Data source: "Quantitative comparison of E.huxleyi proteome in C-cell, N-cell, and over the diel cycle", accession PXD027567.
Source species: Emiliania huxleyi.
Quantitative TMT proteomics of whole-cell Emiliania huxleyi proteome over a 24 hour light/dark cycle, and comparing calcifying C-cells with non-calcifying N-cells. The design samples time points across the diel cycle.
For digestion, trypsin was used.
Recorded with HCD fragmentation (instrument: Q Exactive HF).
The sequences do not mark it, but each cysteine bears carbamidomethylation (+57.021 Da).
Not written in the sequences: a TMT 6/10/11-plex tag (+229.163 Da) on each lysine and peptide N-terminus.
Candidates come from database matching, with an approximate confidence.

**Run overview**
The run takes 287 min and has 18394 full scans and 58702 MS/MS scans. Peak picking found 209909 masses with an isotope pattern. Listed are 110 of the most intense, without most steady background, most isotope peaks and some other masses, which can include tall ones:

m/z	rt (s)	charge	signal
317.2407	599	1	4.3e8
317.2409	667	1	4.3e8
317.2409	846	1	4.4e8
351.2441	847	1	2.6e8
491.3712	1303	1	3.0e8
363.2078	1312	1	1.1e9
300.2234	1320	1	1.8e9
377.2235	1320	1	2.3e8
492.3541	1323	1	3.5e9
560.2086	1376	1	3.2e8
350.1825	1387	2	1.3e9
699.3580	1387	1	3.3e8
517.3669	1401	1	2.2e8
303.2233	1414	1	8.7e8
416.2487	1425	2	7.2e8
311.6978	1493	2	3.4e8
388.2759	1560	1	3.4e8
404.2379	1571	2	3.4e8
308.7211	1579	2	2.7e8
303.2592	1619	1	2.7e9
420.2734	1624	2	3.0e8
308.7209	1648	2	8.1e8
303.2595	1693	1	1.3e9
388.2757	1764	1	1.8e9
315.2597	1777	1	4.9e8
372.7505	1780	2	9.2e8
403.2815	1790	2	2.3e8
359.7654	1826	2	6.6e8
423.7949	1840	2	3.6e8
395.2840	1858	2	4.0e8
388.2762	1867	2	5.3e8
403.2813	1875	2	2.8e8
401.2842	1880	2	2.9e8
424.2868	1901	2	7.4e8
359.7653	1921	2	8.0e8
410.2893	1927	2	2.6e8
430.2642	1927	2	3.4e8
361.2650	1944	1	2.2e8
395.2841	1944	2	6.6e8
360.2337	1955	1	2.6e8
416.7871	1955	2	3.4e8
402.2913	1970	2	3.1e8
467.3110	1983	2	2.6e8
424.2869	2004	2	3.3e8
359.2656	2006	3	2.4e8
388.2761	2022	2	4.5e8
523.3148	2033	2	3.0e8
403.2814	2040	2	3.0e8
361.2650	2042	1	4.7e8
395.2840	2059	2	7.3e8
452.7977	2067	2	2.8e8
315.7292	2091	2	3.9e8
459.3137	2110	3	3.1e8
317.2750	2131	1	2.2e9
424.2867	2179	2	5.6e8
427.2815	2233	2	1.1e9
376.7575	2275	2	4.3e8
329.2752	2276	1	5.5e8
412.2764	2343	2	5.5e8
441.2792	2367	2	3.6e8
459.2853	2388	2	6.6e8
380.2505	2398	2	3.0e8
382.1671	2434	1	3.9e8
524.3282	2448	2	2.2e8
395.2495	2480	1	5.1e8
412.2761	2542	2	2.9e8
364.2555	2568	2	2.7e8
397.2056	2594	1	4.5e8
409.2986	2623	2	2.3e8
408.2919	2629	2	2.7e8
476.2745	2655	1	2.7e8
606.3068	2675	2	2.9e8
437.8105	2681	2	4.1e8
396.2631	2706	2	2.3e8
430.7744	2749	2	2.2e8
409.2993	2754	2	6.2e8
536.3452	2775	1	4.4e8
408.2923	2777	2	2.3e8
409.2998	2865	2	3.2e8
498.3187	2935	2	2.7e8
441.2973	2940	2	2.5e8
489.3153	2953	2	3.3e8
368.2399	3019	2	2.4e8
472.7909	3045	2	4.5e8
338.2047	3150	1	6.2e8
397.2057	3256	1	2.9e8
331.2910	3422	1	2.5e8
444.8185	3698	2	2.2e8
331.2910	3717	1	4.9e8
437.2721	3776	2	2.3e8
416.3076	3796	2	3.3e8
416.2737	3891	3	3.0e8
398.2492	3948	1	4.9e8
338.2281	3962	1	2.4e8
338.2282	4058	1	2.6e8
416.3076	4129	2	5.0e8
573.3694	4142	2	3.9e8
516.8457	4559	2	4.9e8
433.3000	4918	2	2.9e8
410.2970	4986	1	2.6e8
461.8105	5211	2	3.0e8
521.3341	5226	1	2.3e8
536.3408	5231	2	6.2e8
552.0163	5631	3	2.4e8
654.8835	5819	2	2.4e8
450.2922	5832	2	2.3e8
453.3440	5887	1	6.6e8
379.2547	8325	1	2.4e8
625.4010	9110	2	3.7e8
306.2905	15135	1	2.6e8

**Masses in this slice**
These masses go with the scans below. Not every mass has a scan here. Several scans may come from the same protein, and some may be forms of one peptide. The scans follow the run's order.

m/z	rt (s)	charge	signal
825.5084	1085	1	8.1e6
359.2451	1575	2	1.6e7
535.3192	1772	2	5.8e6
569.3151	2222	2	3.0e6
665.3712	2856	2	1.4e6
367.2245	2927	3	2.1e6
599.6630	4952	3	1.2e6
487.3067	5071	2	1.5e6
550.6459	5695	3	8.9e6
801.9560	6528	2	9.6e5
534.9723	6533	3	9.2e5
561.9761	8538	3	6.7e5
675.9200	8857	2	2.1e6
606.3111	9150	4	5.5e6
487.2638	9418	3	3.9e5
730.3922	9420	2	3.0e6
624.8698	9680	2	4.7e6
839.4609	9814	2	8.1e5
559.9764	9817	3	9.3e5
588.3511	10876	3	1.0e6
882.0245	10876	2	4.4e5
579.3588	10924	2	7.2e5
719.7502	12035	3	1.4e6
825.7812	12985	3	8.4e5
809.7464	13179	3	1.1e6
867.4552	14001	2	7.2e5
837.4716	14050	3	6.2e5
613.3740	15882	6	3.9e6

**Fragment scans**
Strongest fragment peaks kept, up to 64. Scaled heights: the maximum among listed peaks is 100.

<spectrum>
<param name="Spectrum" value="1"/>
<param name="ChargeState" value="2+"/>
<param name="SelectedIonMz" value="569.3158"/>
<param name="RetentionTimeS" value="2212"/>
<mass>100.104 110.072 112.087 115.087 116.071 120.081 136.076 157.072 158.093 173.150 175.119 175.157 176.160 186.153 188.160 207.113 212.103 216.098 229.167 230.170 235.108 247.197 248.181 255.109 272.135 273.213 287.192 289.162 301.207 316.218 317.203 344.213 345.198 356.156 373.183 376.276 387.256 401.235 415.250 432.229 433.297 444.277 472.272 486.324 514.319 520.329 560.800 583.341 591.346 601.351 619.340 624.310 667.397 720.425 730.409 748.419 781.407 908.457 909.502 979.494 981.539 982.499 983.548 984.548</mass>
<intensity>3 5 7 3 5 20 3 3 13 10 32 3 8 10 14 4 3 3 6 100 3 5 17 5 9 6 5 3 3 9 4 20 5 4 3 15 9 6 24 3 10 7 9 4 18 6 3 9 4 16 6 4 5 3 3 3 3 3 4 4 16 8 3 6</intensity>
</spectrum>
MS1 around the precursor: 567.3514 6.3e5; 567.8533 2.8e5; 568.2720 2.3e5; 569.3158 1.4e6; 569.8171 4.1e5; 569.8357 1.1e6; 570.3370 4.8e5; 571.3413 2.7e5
Leading candidate: NAVSFTNR (confidence 0.99)
Peak identities: [(112.09, "imm R-NH3"), (120.08, "imm F"), (158.09, "y1-NH3"), (175.12, "y1"), (230.17, "intact tag"), (272.14, "y2-NH3"), (289.16, "y2"), (316.22, "a1"), (344.21, "b1"), (373.18, "y3-NH3"), (387.26, "a2"), (415.25, "b2"), (486.32, "a3"), (514.32, "b3"), (560.80, "precursor-NH3^2+"), (583.34, "b4-H2O"), (601.35, "b4"), (624.31, "y5"), (720.43, "a5"), (730.41, "b5-H2O"), (748.42, "b5")]

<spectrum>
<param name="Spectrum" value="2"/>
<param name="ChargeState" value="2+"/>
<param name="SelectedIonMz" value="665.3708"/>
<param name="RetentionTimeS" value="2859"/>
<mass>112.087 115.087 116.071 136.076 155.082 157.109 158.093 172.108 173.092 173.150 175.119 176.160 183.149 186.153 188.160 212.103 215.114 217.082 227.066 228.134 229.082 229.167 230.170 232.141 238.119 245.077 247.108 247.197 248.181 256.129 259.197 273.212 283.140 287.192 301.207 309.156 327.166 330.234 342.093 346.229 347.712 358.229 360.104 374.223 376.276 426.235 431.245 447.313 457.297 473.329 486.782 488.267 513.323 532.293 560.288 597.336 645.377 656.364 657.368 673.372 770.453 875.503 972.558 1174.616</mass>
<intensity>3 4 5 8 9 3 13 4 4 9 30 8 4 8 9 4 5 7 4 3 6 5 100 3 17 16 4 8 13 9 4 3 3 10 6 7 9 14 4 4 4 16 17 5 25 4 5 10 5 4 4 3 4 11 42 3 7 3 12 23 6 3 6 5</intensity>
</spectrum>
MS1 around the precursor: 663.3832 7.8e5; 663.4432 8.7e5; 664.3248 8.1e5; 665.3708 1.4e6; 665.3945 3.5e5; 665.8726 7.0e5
Leading candidate: GSGEIPGTAVGR (confidence 0.99)
Peak identities: [(112.09, "imm R-NH3"), (157.11, "y1-H2O"), (158.09, "y1-NH3"), (175.12, "y1"), (215.11, "y2-NH3"), (228.13, "internal AVG"), (230.17, "intact tag"), (232.14, "y2"), (238.12, "internal PGT-H2O"), (256.13, "internal PGT"), (259.20, "a1"), (287.19, "b1"), (327.17, "internal PGTA"), (346.23, "a2"), (374.22, "b2"), (426.24, "internal PGTAV"), (431.25, "b3"), (532.29, "a4"), (560.29, "b4"), (645.38, "a5"), (656.36, "precursor-H2O^2+"), (657.37, "y7"), (673.37, "b5"), (770.45, "y8")]

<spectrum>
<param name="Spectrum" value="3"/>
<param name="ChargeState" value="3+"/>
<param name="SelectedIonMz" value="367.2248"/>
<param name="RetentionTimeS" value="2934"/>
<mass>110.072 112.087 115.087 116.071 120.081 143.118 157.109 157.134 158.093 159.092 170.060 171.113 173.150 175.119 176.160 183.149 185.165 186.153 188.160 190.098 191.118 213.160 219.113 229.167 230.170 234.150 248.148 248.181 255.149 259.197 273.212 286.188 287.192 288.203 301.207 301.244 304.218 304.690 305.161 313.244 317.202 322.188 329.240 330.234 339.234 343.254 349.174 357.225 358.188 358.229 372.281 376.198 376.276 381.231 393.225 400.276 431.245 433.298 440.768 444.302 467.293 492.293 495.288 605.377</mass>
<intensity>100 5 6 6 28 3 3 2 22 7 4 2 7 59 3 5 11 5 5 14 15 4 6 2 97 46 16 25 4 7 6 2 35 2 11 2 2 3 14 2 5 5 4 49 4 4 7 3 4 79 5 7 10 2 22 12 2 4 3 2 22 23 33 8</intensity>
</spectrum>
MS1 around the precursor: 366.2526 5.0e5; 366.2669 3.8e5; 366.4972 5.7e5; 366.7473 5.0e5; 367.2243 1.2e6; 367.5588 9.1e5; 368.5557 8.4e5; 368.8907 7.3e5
Leading candidate: GAHLVAFR (confidence 0.99)
Peak identities: [(110.07, "imm H"), (112.09, "imm R-NH3"), (120.08, "imm F"), (143.12, "internal VA-CO"), (157.11, "y1-H2O"), (158.09, "y1-NH3"), (171.11, "internal VA"), (175.12, "y1"), (185.17, "internal LV-CO"), (191.12, "internal AF-CO"), (213.16, "internal LV"), (219.11, "internal AF"), (230.17, "intact tag"), (248.15, "b3^2+"), (259.20, "a1"), (287.19, "b1"), (304.69, "b4^2+"), (305.16, "y2-NH3"), (322.19, "y2"), (330.23, "a2"), (358.23, "b2"), (376.20, "y3-NH3"), (393.23, "y3"), (467.29, "a3"), (492.29, "y4"), (495.29, "b3"), (605.38, "y5")]

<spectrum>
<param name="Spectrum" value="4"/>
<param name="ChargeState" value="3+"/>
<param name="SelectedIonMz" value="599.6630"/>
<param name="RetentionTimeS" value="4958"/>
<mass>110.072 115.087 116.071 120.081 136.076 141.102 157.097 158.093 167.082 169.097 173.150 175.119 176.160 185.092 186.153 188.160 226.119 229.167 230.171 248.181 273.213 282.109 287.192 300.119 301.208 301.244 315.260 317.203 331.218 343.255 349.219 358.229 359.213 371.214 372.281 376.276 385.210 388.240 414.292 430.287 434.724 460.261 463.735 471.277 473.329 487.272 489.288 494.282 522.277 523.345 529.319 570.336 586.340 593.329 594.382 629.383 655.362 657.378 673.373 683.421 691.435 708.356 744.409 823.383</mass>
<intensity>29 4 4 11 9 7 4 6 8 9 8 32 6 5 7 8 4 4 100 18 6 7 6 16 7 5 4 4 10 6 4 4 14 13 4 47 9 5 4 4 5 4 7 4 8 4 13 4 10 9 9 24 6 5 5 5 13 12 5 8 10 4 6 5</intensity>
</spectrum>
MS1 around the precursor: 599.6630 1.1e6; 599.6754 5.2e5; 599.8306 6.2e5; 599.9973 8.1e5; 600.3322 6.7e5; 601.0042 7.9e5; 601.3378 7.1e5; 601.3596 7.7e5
Leading candidate: ASTPSAAPSDIPAVQR (confidence 0.98)
Peak identities: [(158.09, "y1-NH3"), (175.12, "y1"), (230.17, "intact tag"), (273.21, "a1"), (282.11, "internal PSD-H2O"), (300.12, "internal PSD"), (301.21, "b1"), (388.24, "b2"), (471.28, "b3-H2O"), (489.29, "b3"), (570.34, "y5"), (586.34, "b4"), (655.36, "b5-H2O"), (673.37, "b5"), (683.42, "y6"), (744.41, "b6")]

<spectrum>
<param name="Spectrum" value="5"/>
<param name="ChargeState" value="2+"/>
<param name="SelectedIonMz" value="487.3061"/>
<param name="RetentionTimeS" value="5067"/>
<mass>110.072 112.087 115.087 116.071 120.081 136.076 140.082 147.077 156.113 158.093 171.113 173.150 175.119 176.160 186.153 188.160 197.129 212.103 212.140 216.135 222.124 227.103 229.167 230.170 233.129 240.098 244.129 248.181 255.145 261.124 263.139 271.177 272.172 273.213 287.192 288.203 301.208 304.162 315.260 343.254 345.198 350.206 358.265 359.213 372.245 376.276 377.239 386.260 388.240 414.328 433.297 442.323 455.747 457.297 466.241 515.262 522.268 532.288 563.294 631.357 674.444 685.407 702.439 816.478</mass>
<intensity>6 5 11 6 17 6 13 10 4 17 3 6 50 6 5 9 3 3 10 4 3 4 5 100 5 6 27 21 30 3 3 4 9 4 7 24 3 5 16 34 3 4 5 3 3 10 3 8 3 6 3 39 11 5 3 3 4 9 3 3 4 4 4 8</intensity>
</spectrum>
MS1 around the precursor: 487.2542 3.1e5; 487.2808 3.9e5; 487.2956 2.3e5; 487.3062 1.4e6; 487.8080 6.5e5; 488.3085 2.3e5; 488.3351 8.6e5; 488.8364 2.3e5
Leading candidate: none found

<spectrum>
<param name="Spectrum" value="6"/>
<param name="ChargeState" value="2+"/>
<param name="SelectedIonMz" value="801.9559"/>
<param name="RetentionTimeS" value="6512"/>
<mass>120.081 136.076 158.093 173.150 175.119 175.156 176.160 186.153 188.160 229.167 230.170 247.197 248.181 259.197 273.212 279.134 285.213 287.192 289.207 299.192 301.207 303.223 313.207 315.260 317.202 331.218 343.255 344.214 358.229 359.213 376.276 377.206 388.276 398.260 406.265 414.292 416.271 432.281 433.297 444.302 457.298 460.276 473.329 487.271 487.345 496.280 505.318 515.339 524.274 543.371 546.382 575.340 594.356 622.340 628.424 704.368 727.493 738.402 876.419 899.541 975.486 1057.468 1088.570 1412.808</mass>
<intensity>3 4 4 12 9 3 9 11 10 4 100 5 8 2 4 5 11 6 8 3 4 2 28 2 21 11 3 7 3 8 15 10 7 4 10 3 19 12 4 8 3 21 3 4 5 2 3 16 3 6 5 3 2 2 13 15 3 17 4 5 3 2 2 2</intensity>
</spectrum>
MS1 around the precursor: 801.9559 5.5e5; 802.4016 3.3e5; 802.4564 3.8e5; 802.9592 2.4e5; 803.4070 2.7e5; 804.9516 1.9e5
Leading candidate: SVVLVGDVGGTNTR (confidence 0.99)
Peak identities: [(158.09, "y1-NH3"), (175.12, "y1"), (230.17, "intact tag"), (289.21, "a1"), (317.20, "b1"), (388.28, "a2"), (398.26, "b2-H2O"), (416.27, "b2"), (487.35, "a3"), (515.34, "b3"), (628.42, "b4"), (704.37, "y7"), (727.49, "b5"), (876.42, "y9"), (899.54, "b7"), (975.49, "y10"), (1088.57, "y11")]

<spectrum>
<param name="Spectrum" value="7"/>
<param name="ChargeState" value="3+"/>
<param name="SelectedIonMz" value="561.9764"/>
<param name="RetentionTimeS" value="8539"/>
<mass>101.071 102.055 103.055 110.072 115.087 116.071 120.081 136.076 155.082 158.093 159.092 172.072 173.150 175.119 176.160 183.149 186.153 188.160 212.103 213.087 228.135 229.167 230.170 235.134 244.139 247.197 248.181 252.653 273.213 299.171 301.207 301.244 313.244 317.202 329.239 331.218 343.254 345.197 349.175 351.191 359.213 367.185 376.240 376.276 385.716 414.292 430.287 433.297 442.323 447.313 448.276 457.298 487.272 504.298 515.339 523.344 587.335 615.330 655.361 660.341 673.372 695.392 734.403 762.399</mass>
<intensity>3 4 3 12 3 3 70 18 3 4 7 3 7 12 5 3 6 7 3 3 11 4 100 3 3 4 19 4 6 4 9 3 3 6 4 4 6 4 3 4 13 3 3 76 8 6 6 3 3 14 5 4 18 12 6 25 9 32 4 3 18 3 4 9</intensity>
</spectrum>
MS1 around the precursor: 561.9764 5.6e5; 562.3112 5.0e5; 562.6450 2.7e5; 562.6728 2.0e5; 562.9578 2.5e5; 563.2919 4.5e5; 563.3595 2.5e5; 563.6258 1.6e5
Leading candidate: EQQFLNGDFK (confidence 0.99)
Peak identities: [(101.07, "imm Q"), (102.06, "imm E"), (120.08, "imm F"), (230.17, "intact tag"), (331.22, "a1"), (359.21, "b1"), (376.28, "y1"), (487.27, "b2"), (523.34, "y2"), (587.34, "a3"), (615.33, "b3"), (695.39, "y4"), (734.40, "a4"), (762.40, "b4")]

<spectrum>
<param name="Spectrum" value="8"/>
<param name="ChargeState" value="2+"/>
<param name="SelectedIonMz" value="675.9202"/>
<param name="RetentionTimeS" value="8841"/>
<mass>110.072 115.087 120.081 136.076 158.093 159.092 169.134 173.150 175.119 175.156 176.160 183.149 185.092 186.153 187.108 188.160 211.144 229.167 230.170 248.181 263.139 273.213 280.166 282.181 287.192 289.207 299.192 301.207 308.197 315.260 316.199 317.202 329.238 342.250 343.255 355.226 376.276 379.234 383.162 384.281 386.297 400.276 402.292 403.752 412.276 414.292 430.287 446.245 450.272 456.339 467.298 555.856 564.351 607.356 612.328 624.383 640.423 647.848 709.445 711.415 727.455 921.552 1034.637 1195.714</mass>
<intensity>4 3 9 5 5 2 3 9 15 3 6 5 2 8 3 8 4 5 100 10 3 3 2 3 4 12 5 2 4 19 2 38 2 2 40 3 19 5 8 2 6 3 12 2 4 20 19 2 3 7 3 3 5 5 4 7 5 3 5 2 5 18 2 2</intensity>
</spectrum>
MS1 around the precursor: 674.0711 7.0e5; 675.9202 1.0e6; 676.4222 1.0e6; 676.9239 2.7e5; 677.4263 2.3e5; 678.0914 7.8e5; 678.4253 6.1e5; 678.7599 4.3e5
Leading candidate: SLPLSPPLAAR (confidence 0.99)
Peak identities: [(158.09, "y1-NH3"), (175.12, "y1"), (230.17, "intact tag"), (282.18, "internal PLA"), (289.21, "a1"), (308.20, "internal PPL"), (317.20, "b1"), (379.23, "internal PPLA"), (402.29, "a2"), (403.75, "y8-H2O^2+"), (412.28, "b2-H2O"), (430.29, "b2"), (450.27, "internal PPLAA"), (607.36, "y6-NH3"), (624.38, "y6"), (640.42, "b4"), (709.45, "b5-H2O"), (711.42, "y7"), (727.46, "b5"), (1034.64, "b8")]

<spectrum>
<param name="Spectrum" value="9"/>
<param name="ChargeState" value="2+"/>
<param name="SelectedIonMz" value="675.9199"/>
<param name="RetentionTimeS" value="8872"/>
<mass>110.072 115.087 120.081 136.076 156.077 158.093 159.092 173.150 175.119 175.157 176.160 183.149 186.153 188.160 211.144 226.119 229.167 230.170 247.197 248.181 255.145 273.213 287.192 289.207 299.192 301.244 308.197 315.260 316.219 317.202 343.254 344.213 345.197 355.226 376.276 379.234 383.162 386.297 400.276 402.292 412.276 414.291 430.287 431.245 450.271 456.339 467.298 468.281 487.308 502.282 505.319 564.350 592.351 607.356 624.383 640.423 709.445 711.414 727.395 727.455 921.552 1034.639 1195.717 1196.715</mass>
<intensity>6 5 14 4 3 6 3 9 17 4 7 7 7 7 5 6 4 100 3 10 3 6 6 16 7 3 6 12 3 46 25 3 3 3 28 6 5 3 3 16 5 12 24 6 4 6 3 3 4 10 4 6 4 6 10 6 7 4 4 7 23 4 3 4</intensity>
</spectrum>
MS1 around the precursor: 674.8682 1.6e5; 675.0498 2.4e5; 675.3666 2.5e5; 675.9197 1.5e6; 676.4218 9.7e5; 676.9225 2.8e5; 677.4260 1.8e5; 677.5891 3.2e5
Same precursor as scan 8. Recurring here: that scan's b1, b2, b4, b5, b8, y1, y6 and y7.
Leading candidate: SLPLSPPLAAR (confidence 0.99)
Peak identities: [(158.09, "y1-NH3"), (175.12, "y1"), (230.17, "intact tag"), (289.21, "a1"), (308.20, "internal PPL"), (317.20, "b1"), (379.23, "internal PPLA"), (402.29, "a2"), (412.28, "b2-H2O"), (430.29, "b2"), (450.27, "internal PPLAA"), (607.36, "y6-NH3"), (624.38, "y6"), (640.42, "b4"), (709.45, "b5-H2O"), (711.41, "y7"), (727.46, "b5"), (1034.64, "b8")]

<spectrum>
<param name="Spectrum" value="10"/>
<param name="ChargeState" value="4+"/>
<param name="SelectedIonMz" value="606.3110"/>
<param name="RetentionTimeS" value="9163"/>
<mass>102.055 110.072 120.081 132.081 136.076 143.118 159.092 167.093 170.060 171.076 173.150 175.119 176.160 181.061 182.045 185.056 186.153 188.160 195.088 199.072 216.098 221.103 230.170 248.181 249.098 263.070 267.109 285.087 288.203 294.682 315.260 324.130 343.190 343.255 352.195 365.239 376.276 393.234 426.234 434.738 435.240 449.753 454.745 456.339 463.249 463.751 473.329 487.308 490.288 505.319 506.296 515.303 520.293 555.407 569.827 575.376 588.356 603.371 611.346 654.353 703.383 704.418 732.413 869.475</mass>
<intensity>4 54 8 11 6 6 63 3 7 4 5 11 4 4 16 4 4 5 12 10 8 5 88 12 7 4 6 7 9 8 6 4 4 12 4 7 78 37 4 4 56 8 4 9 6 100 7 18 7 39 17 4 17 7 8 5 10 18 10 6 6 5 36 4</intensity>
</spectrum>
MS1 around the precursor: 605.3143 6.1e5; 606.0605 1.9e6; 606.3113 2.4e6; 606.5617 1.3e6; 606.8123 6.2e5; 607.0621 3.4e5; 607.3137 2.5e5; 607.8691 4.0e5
Leading candidate: unknown

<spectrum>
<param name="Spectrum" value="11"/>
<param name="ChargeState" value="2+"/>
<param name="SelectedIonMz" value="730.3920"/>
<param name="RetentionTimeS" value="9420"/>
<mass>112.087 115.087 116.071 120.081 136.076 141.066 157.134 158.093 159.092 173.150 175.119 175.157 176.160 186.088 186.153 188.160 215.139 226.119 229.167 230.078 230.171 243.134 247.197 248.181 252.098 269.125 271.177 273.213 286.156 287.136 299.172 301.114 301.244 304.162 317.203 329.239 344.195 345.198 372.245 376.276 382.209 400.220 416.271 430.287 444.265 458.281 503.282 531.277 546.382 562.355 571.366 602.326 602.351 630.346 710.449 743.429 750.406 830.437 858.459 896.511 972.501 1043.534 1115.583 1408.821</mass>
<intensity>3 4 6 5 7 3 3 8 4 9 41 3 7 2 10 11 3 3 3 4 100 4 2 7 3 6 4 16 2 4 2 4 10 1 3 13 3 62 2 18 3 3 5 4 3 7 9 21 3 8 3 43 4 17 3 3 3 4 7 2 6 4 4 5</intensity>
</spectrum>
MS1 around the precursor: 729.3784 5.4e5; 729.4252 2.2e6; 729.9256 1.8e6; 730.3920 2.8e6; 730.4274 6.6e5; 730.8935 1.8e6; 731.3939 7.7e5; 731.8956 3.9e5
Leading candidate: DWVIDGGALER (confidence 0.99)
Peak identities: [(112.09, "imm R-NH3"), (158.09, "y1-NH3"), (159.09, "imm W"), (175.12, "y1"), (186.09, "internal GGA"), (215.14, "internal LE-CO"), (230.08, "internal DGG"), (230.17, "intact tag"), (243.13, "internal LE"), (286.16, "internal WV"), (287.14, "y2-NH3"), (299.17, "internal GGAL"), (301.11, "internal DGGA"), (304.16, "y2"), (317.20, "a1"), (345.20, "b1"), (400.22, "y3-NH3"), (503.28, "a2"), (531.28, "b2"), (602.33, "y6"), (602.35, "a3"), (630.35, "b3"), (743.43, "b4"), (830.44, "y8"), (858.46, "b5"), (972.50, "b7"), (1043.53, "b8"), (1115.58, "y10")]

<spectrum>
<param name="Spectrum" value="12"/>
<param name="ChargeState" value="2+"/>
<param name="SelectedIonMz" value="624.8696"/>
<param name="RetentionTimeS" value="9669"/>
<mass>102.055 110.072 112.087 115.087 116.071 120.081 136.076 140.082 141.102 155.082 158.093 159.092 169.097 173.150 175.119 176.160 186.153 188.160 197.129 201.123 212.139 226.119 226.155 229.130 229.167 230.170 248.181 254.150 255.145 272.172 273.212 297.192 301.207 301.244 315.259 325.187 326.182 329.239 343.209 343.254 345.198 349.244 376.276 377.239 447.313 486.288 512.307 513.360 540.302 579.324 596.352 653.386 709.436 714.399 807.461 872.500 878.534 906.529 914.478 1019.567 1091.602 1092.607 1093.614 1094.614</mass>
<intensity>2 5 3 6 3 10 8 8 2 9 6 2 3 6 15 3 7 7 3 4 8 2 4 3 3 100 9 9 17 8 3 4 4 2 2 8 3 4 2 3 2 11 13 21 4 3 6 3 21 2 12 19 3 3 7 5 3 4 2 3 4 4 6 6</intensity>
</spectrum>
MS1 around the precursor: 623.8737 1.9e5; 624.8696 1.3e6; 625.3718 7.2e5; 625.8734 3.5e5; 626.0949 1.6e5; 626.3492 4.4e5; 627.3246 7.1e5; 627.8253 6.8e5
Leading candidate: FYLPGVAPR (confidence 0.99)
Peak identities: [(112.09, "imm R-NH3"), (120.08, "imm F"), (136.08, "imm Y"), (158.09, "y1-NH3"), (175.12, "y1"), (230.17, "intact tag"), (254.15, "internal PGV"), (255.15, "y2-NH3"), (272.17, "y2"), (325.19, "internal PGVA"), (326.18, "y3-NH3"), (343.21, "y3"), (349.24, "a1"), (377.24, "b1"), (512.31, "a2"), (540.30, "b2"), (579.32, "y6-NH3"), (596.35, "y6"), (653.39, "b3"), (709.44, "y7"), (807.46, "b5"), (872.50, "y8"), (878.53, "a6"), (906.53, "b6")]

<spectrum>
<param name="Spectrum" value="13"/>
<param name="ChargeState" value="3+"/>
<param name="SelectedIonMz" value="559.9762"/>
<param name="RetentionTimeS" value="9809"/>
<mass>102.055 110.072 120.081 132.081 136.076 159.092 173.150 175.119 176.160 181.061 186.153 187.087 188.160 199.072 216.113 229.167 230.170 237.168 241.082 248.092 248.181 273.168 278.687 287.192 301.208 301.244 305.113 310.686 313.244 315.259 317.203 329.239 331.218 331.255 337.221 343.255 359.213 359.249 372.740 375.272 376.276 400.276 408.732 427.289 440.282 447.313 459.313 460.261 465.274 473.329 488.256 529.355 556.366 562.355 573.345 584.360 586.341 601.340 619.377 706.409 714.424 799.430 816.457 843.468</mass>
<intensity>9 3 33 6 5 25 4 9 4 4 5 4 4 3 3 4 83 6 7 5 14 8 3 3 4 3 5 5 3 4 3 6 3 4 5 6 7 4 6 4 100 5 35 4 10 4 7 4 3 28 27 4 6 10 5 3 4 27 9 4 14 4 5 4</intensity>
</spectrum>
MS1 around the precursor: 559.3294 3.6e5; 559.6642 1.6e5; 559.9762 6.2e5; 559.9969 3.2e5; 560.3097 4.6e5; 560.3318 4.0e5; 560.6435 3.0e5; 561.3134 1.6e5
Leading candidate: EELLEESGWK (confidence 0.99)
Peak identities: [(102.06, "imm E"), (159.09, "imm W"), (230.17, "intact tag"), (273.17, "y2-NH3^2+"), (331.22, "a1"), (359.21, "b1"), (359.25, "y1-NH3"), (376.28, "y1"), (460.26, "a2"), (488.26, "b2"), (562.36, "y2"), (573.35, "a3"), (601.34, "b3"), (619.38, "y3"), (706.41, "y4"), (714.42, "b4"), (843.47, "b5")]

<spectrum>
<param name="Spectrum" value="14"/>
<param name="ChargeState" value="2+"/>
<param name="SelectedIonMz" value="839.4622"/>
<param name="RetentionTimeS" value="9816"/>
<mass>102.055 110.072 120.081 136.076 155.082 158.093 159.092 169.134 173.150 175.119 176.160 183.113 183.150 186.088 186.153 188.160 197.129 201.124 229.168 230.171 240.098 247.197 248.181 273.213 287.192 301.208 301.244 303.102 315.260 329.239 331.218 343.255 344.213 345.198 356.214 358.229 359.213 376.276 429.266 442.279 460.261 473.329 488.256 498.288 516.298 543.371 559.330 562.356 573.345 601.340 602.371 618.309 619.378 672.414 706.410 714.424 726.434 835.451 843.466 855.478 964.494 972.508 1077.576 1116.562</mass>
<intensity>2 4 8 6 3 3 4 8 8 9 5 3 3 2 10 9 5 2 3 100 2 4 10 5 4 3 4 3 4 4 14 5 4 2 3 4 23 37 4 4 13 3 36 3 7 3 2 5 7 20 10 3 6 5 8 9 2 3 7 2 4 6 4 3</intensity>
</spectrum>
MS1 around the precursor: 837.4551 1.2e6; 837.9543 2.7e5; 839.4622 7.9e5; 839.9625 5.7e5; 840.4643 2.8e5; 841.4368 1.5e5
Same neutral mass as scan 13, at another charge and at about the same time. Recurring here: scan 13's b2, b3, b4, b5, y1, y2, y3 and y4.
Leading candidate: EELLEESGWK (confidence 0.99)
Peak identities: [(102.06, "imm E"), (159.09, "imm W"), (230.17, "intact tag"), (331.22, "a1"), (359.21, "b1"), (376.28, "y1"), (460.26, "a2"), (488.26, "b2"), (562.36, "y2"), (573.35, "a3"), (601.34, "b3"), (619.38, "y3"), (706.41, "y4"), (714.42, "b4"), (835.45, "y5"), (843.47, "b5"), (964.49, "y6"), (972.51, "b6"), (1077.58, "y7"), (1116.56, "b8")]

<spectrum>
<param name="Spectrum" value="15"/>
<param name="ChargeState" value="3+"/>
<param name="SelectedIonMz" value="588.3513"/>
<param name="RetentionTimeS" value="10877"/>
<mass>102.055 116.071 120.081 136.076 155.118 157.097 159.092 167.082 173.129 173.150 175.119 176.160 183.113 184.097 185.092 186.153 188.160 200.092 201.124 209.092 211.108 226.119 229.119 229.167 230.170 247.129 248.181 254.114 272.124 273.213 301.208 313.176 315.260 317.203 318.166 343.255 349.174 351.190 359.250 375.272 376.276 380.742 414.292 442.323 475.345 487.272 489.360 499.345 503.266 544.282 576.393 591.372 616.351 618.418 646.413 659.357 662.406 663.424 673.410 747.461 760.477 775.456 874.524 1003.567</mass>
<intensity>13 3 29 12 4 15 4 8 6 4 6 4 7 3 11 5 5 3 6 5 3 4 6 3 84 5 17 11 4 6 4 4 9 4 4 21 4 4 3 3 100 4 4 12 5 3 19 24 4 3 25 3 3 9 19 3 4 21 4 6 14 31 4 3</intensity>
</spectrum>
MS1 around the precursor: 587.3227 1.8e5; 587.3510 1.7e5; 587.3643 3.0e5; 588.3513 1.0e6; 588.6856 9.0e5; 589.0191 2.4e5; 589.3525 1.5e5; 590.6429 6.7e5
Leading candidate: IVGFEVEPSSIK (confidence 0.99)
Peak identities: [(102.06, "imm E"), (120.08, "imm F"), (157.10, "internal VG"), (167.08, "internal PS-H2O"), (173.13, "internal SI-CO"), (183.11, "internal SI-H2O"), (185.09, "internal PS"), (201.12, "internal SI"), (211.11, "internal EV-H2O"), (229.12, "internal EV"), (230.17, "intact tag"), (254.11, "internal PSS-H2O"), (272.12, "internal PSS"), (315.26, "a1"), (343.26, "b1"), (359.25, "y1-NH3"), (376.28, "y1"), (380.74, "y5^2+"), (442.32, "b2"), (489.36, "y2"), (499.35, "b3"), (576.39, "y3"), (618.42, "a4"), (646.41, "b4"), (663.42, "y4"), (747.46, "a5"), (760.48, "y5"), (775.46, "b5"), (874.52, "b6"), (1003.57, "b7")]

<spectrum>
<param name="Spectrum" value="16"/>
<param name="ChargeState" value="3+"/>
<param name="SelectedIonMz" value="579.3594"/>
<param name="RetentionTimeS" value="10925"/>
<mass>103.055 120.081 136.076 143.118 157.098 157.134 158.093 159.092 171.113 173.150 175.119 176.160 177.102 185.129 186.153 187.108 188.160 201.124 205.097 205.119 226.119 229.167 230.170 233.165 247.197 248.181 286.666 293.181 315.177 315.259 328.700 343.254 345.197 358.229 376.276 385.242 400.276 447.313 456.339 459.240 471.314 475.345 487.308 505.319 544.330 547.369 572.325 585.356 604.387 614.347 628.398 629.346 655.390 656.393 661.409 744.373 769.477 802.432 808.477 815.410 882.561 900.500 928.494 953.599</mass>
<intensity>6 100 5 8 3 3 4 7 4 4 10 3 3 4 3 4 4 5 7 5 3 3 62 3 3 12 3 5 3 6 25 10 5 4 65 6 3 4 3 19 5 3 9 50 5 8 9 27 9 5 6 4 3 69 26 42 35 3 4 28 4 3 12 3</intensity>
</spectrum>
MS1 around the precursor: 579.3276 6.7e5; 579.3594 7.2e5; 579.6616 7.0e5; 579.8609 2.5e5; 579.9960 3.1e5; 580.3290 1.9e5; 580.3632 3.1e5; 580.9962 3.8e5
Leading candidate: no peptide assigned

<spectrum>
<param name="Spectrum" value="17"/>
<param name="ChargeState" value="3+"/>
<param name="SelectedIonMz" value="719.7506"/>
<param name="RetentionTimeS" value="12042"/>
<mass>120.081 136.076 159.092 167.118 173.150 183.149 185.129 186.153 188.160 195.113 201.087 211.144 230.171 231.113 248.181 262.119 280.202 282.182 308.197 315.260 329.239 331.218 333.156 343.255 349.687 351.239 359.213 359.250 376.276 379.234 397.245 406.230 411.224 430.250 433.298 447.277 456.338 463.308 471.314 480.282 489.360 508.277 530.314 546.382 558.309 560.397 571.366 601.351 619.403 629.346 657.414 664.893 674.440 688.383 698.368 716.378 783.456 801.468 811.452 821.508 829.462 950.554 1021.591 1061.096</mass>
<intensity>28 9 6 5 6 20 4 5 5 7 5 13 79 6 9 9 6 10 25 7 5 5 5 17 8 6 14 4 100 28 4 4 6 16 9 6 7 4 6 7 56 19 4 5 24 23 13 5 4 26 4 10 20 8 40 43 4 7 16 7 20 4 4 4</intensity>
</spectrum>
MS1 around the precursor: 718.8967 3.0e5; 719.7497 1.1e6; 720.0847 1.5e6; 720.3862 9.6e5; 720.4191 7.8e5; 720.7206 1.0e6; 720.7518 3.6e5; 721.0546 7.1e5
Leading candidate: EAQASLPPLAEFNAIK (confidence 0.99)
Peak identities: [(120.08, "imm F"), (167.12, "internal PP-CO"), (183.15, "internal LP-CO"), (185.13, "internal LA"), (195.11, "internal PP"), (201.09, "internal AE"), (211.14, "internal LP"), (230.17, "intact tag"), (262.12, "internal FN"), (282.18, "internal PLA"), (308.20, "internal LPP"), (331.22, "a1"), (333.16, "internal FNA"), (359.21, "b1"), (359.25, "y1-NH3"), (376.28, "y1"), (379.23, "internal PPLA"), (411.22, "internal PLAE"), (430.25, "b2"), (489.36, "y2"), (508.28, "internal PPLAE"), (530.31, "a3"), (558.31, "b3"), (560.40, "y3"), (601.35, "a4"), (629.35, "b4"), (657.41, "y4-NH3"), (664.89, "y10^2+"), (674.44, "y4"), (688.38, "a5"), (698.37, "b5-H2O"), (716.38, "b5"), (801.47, "a6"), (811.45, "b6-H2O"), (821.51, "y5"), (829.46, "b6"), (950.55, "y6"), (1021.59, "y7")]

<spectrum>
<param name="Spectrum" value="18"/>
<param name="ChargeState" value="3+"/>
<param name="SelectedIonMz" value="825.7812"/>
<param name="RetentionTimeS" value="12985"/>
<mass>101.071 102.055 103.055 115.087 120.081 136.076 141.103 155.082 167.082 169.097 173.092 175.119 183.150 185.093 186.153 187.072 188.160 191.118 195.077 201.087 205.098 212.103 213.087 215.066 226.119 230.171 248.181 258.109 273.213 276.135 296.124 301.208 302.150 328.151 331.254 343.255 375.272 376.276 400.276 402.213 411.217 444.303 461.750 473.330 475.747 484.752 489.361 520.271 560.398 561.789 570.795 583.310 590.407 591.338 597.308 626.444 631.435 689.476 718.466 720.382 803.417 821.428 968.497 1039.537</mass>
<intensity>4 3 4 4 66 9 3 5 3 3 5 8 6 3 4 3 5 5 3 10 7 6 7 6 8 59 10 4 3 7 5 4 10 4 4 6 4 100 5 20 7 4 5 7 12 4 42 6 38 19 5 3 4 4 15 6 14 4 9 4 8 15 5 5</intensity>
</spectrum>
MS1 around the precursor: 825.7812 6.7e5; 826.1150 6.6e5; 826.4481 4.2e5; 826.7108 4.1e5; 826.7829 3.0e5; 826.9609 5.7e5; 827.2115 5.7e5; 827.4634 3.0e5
Leading candidate: LTM(ox)ETFATAFGAEAASAALK (confidence 0.99)
Peak identities: [(102.06, "imm E"), (120.08, "imm F"), (155.08, "internal AT-H2O"), (173.09, "internal AT"), (201.09, "internal AE"), (205.10, "internal FG"), (230.17, "intact tag"), (258.11, "internal GAE"), (276.14, "internal AFG"), (343.26, "b1"), (376.28, "y1"), (444.30, "b2"), (489.36, "y2"), (560.40, "y3"), (591.34, "b3"), (631.44, "y4"), (718.47, "y5"), (720.38, "b4"), (803.42, "b5-H2O"), (821.43, "b5"), (968.50, "b6"), (1039.54, "b7")]

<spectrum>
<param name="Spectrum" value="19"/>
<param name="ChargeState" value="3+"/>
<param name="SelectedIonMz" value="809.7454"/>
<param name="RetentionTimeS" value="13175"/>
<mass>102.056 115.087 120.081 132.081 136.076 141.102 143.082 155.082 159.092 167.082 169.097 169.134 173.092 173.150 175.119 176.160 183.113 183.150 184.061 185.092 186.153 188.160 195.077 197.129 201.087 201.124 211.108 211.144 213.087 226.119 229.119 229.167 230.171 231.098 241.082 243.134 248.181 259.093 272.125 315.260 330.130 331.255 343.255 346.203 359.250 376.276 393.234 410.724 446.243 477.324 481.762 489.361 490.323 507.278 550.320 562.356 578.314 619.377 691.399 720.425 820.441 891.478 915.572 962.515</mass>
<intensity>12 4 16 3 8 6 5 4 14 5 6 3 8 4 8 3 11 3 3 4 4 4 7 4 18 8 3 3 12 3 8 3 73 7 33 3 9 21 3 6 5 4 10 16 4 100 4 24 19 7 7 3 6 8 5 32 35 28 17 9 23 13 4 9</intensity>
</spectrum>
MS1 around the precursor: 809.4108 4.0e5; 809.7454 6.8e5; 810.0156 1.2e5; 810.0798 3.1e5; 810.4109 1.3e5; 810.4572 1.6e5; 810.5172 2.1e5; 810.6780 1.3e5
Leading candidate: YNAIEAAEEVEEETGWK isolated at M+1 (confidence 0.99)
Peak identities: [(102.06, "imm E"), (115.09, "internal AA-CO"), (136.08, "imm Y"), (143.08, "internal AA"), (159.09, "imm W"), (173.09, "internal EA-CO"), (201.09, "internal EA"), (201.12, "internal EV-CO"), (211.11, "internal EV-H2O"), (213.09, "internal ET-H2O"), (229.12, "internal EV"), (230.17, "intact tag"), (231.10, "internal ET"), (241.08, "internal EE-H2O"), (243.13, "internal IE"), (259.09, "internal EE"), (272.13, "internal EAA"), (330.13, "internal AEE"), (359.25, "y1-NH3"), (376.28, "y1"), (393.23, "b1"), (507.28, "b2"), (550.32, "a3"), (562.36, "y2"), (578.31, "b3"), (619.38, "y3"), (691.40, "b4"), (720.43, "y4"), (820.44, "b5"), (891.48, "b6"), (962.52, "b7")]

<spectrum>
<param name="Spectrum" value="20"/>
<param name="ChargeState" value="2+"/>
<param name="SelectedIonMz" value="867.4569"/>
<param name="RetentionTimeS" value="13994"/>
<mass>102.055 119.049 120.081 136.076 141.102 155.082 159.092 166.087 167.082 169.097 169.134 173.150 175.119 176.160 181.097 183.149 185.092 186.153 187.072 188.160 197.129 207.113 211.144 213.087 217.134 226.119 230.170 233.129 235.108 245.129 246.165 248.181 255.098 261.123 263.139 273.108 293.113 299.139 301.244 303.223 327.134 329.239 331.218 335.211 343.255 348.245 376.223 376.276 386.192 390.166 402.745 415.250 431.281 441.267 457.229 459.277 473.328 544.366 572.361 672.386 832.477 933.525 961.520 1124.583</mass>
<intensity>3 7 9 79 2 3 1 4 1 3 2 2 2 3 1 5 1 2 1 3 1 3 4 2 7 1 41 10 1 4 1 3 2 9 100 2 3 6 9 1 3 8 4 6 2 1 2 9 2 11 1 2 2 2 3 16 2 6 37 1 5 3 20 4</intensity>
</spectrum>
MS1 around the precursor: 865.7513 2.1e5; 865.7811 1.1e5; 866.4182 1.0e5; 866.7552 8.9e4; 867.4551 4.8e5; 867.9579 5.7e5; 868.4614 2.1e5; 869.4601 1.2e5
Leading candidate: TQLPYEYYALPF (confidence 0.99)
Peak identities: [(102.06, "imm E"), (120.08, "imm F"), (136.08, "imm Y"), (166.09, "y1"), (183.15, "internal LP-CO"), (207.11, "internal YA-CO"), (211.14, "internal LP"), (230.17, "intact tag"), (233.13, "internal PY-CO"), (235.11, "internal YA"), (245.13, "y2-H2O"), (261.12, "internal PY"), (263.14, "y2"), (293.11, "internal YE"), (299.14, "internal YY-CO"), (303.22, "a1"), (327.13, "internal YY"), (331.22, "b1"), (376.22, "y3"), (390.17, "internal PYE"), (431.28, "a2"), (441.27, "b2-H2O"), (459.28, "b2"), (544.37, "a3"), (572.36, "b3"), (832.48, "b5"), (933.53, "a6"), (961.52, "b6"), (1124.58, "b7")]

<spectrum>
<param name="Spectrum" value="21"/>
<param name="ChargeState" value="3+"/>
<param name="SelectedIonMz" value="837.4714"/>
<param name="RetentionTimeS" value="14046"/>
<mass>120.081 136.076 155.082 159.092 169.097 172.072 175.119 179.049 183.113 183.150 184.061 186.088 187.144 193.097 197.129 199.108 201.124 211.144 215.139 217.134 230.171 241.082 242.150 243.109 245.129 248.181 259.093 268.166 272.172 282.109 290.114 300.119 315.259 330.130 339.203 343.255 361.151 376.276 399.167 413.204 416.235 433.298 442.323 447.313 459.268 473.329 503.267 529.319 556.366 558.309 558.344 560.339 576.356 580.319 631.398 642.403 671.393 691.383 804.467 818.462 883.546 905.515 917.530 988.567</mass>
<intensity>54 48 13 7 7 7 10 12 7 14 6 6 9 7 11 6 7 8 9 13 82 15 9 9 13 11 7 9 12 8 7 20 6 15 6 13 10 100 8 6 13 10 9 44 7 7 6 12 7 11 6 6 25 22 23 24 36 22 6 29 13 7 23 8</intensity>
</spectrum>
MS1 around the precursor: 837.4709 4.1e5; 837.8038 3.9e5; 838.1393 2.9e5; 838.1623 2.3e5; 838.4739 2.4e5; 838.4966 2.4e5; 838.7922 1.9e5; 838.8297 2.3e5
Leading candidate: LVNDFVANGYGLLTLDEAK (confidence 0.99)
Peak identities: [(120.08, "imm F"), (136.08, "imm Y"), (172.07, "internal NG"), (186.09, "internal AN"), (187.14, "internal LT-CO"), (197.13, "internal LT-H2O"), (215.14, "internal LT"), (230.17, "intact tag"), (243.11, "internal ANG"), (315.26, "a1"), (343.26, "b1"), (376.28, "y1"), (442.32, "b2"), (447.31, "y2"), (556.37, "b3"), (558.34, "y3-H2O"), (576.36, "y3"), (671.39, "b4"), (691.38, "y4"), (804.47, "y5"), (818.46, "b5"), (905.52, "y6"), (917.53, "b6"), (988.57, "b7")]

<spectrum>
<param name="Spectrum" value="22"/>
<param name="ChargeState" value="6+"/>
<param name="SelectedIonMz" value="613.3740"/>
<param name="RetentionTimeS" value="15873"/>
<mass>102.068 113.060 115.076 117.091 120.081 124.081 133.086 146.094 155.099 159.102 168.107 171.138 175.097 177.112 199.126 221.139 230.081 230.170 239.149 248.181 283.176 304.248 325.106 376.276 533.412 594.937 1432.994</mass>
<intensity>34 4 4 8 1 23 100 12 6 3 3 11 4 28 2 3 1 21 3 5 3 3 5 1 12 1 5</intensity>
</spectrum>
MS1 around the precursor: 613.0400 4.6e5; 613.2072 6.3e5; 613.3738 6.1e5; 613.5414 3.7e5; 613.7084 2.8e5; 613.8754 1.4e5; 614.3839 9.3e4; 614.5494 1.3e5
Leading candidate: unidentified

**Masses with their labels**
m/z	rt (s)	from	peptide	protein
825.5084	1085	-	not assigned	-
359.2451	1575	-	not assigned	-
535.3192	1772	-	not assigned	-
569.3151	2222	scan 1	NAVSFTNR	Glucokinase (R1BWK2)
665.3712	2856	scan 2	GSGEIPGTAVGR	Transmembrane 9 superfamily member (A0A7S3TC43)
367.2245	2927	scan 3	GAHLVAFR	Glucokinase (R1BWK2)
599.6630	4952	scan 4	ASTPSAAPSDIPAVQR	Glucokinase (R1BWK2)
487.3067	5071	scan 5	not assigned	-
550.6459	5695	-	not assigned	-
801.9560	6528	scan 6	SVVLVGDVGGTNTR	Glucokinase (R1BWK2)
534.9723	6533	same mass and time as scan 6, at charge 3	SVVLVGDVGGTNTR	Glucokinase (R1BWK2)
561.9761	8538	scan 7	EQQFLNGDFK	Glucokinase (R1BWK2)
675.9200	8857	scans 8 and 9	SLPLSPPLAAR	Glucokinase (R1BWK2)
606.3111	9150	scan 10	not assigned	-
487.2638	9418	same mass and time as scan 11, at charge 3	DWVIDGGALER	Glucokinase (R1BWK2)
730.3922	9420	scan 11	DWVIDGGALER	Glucokinase (R1BWK2)
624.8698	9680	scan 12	FYLPGVAPR	Transmembrane 9 superfamily member (A0A7S3TC43)
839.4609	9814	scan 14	EELLEESGWK	a variant or close relative of Transmembrane 9 superfamily member (A0A7S3TC43)
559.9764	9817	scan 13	EELLEESGWK	a variant or close relative of Transmembrane 9 superfamily member (A0A7S3TC43)
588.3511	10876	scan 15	IVGFEVEPSSIK	Transmembrane 9 superfamily member (A0A7S3TC43)
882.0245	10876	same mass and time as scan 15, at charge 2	IVGFEVEPSSIK	Transmembrane 9 superfamily member (A0A7S3TC43)
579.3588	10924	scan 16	not assigned	-
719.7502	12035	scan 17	EAQASLPPLAEFNAIK	Glucokinase (R1BWK2)
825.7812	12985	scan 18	LTM(ox)ETFATAFGAEAASAALK	Glucokinase (R1BWK2)
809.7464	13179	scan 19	YNAIEAAEEVEEETGWK isolated at M+1	Transmembrane 9 superfamily member (A0A7S3TC43)
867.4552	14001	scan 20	TQLPYEYYALPF	Transmembrane 9 superfamily member (A0A7S3TC43)
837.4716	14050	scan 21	LVNDFVANGYGLLTLDEAK	Glucokinase (R1BWK2)
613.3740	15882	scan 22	not assigned	-

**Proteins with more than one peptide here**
- Scans 1, 3, 4, 6, 7, 8, 9, 11, 17, 18 and 21: 10 peptides of Glucokinase (EMIHUDRAFT_464599, R1BWK2). These scans cover residues 41-50, 80-98, 107-125, 262-281, 337-344, 348-363, 372-396 and 751-766 of its 861 residues.
- Scans 2, 12, 13, 14, 15, 19 and 20: 6 peptides of Transmembrane 9 superfamily member (EHUX00137_LOCUS35989, A0A7S3TC43) or of its close relatives.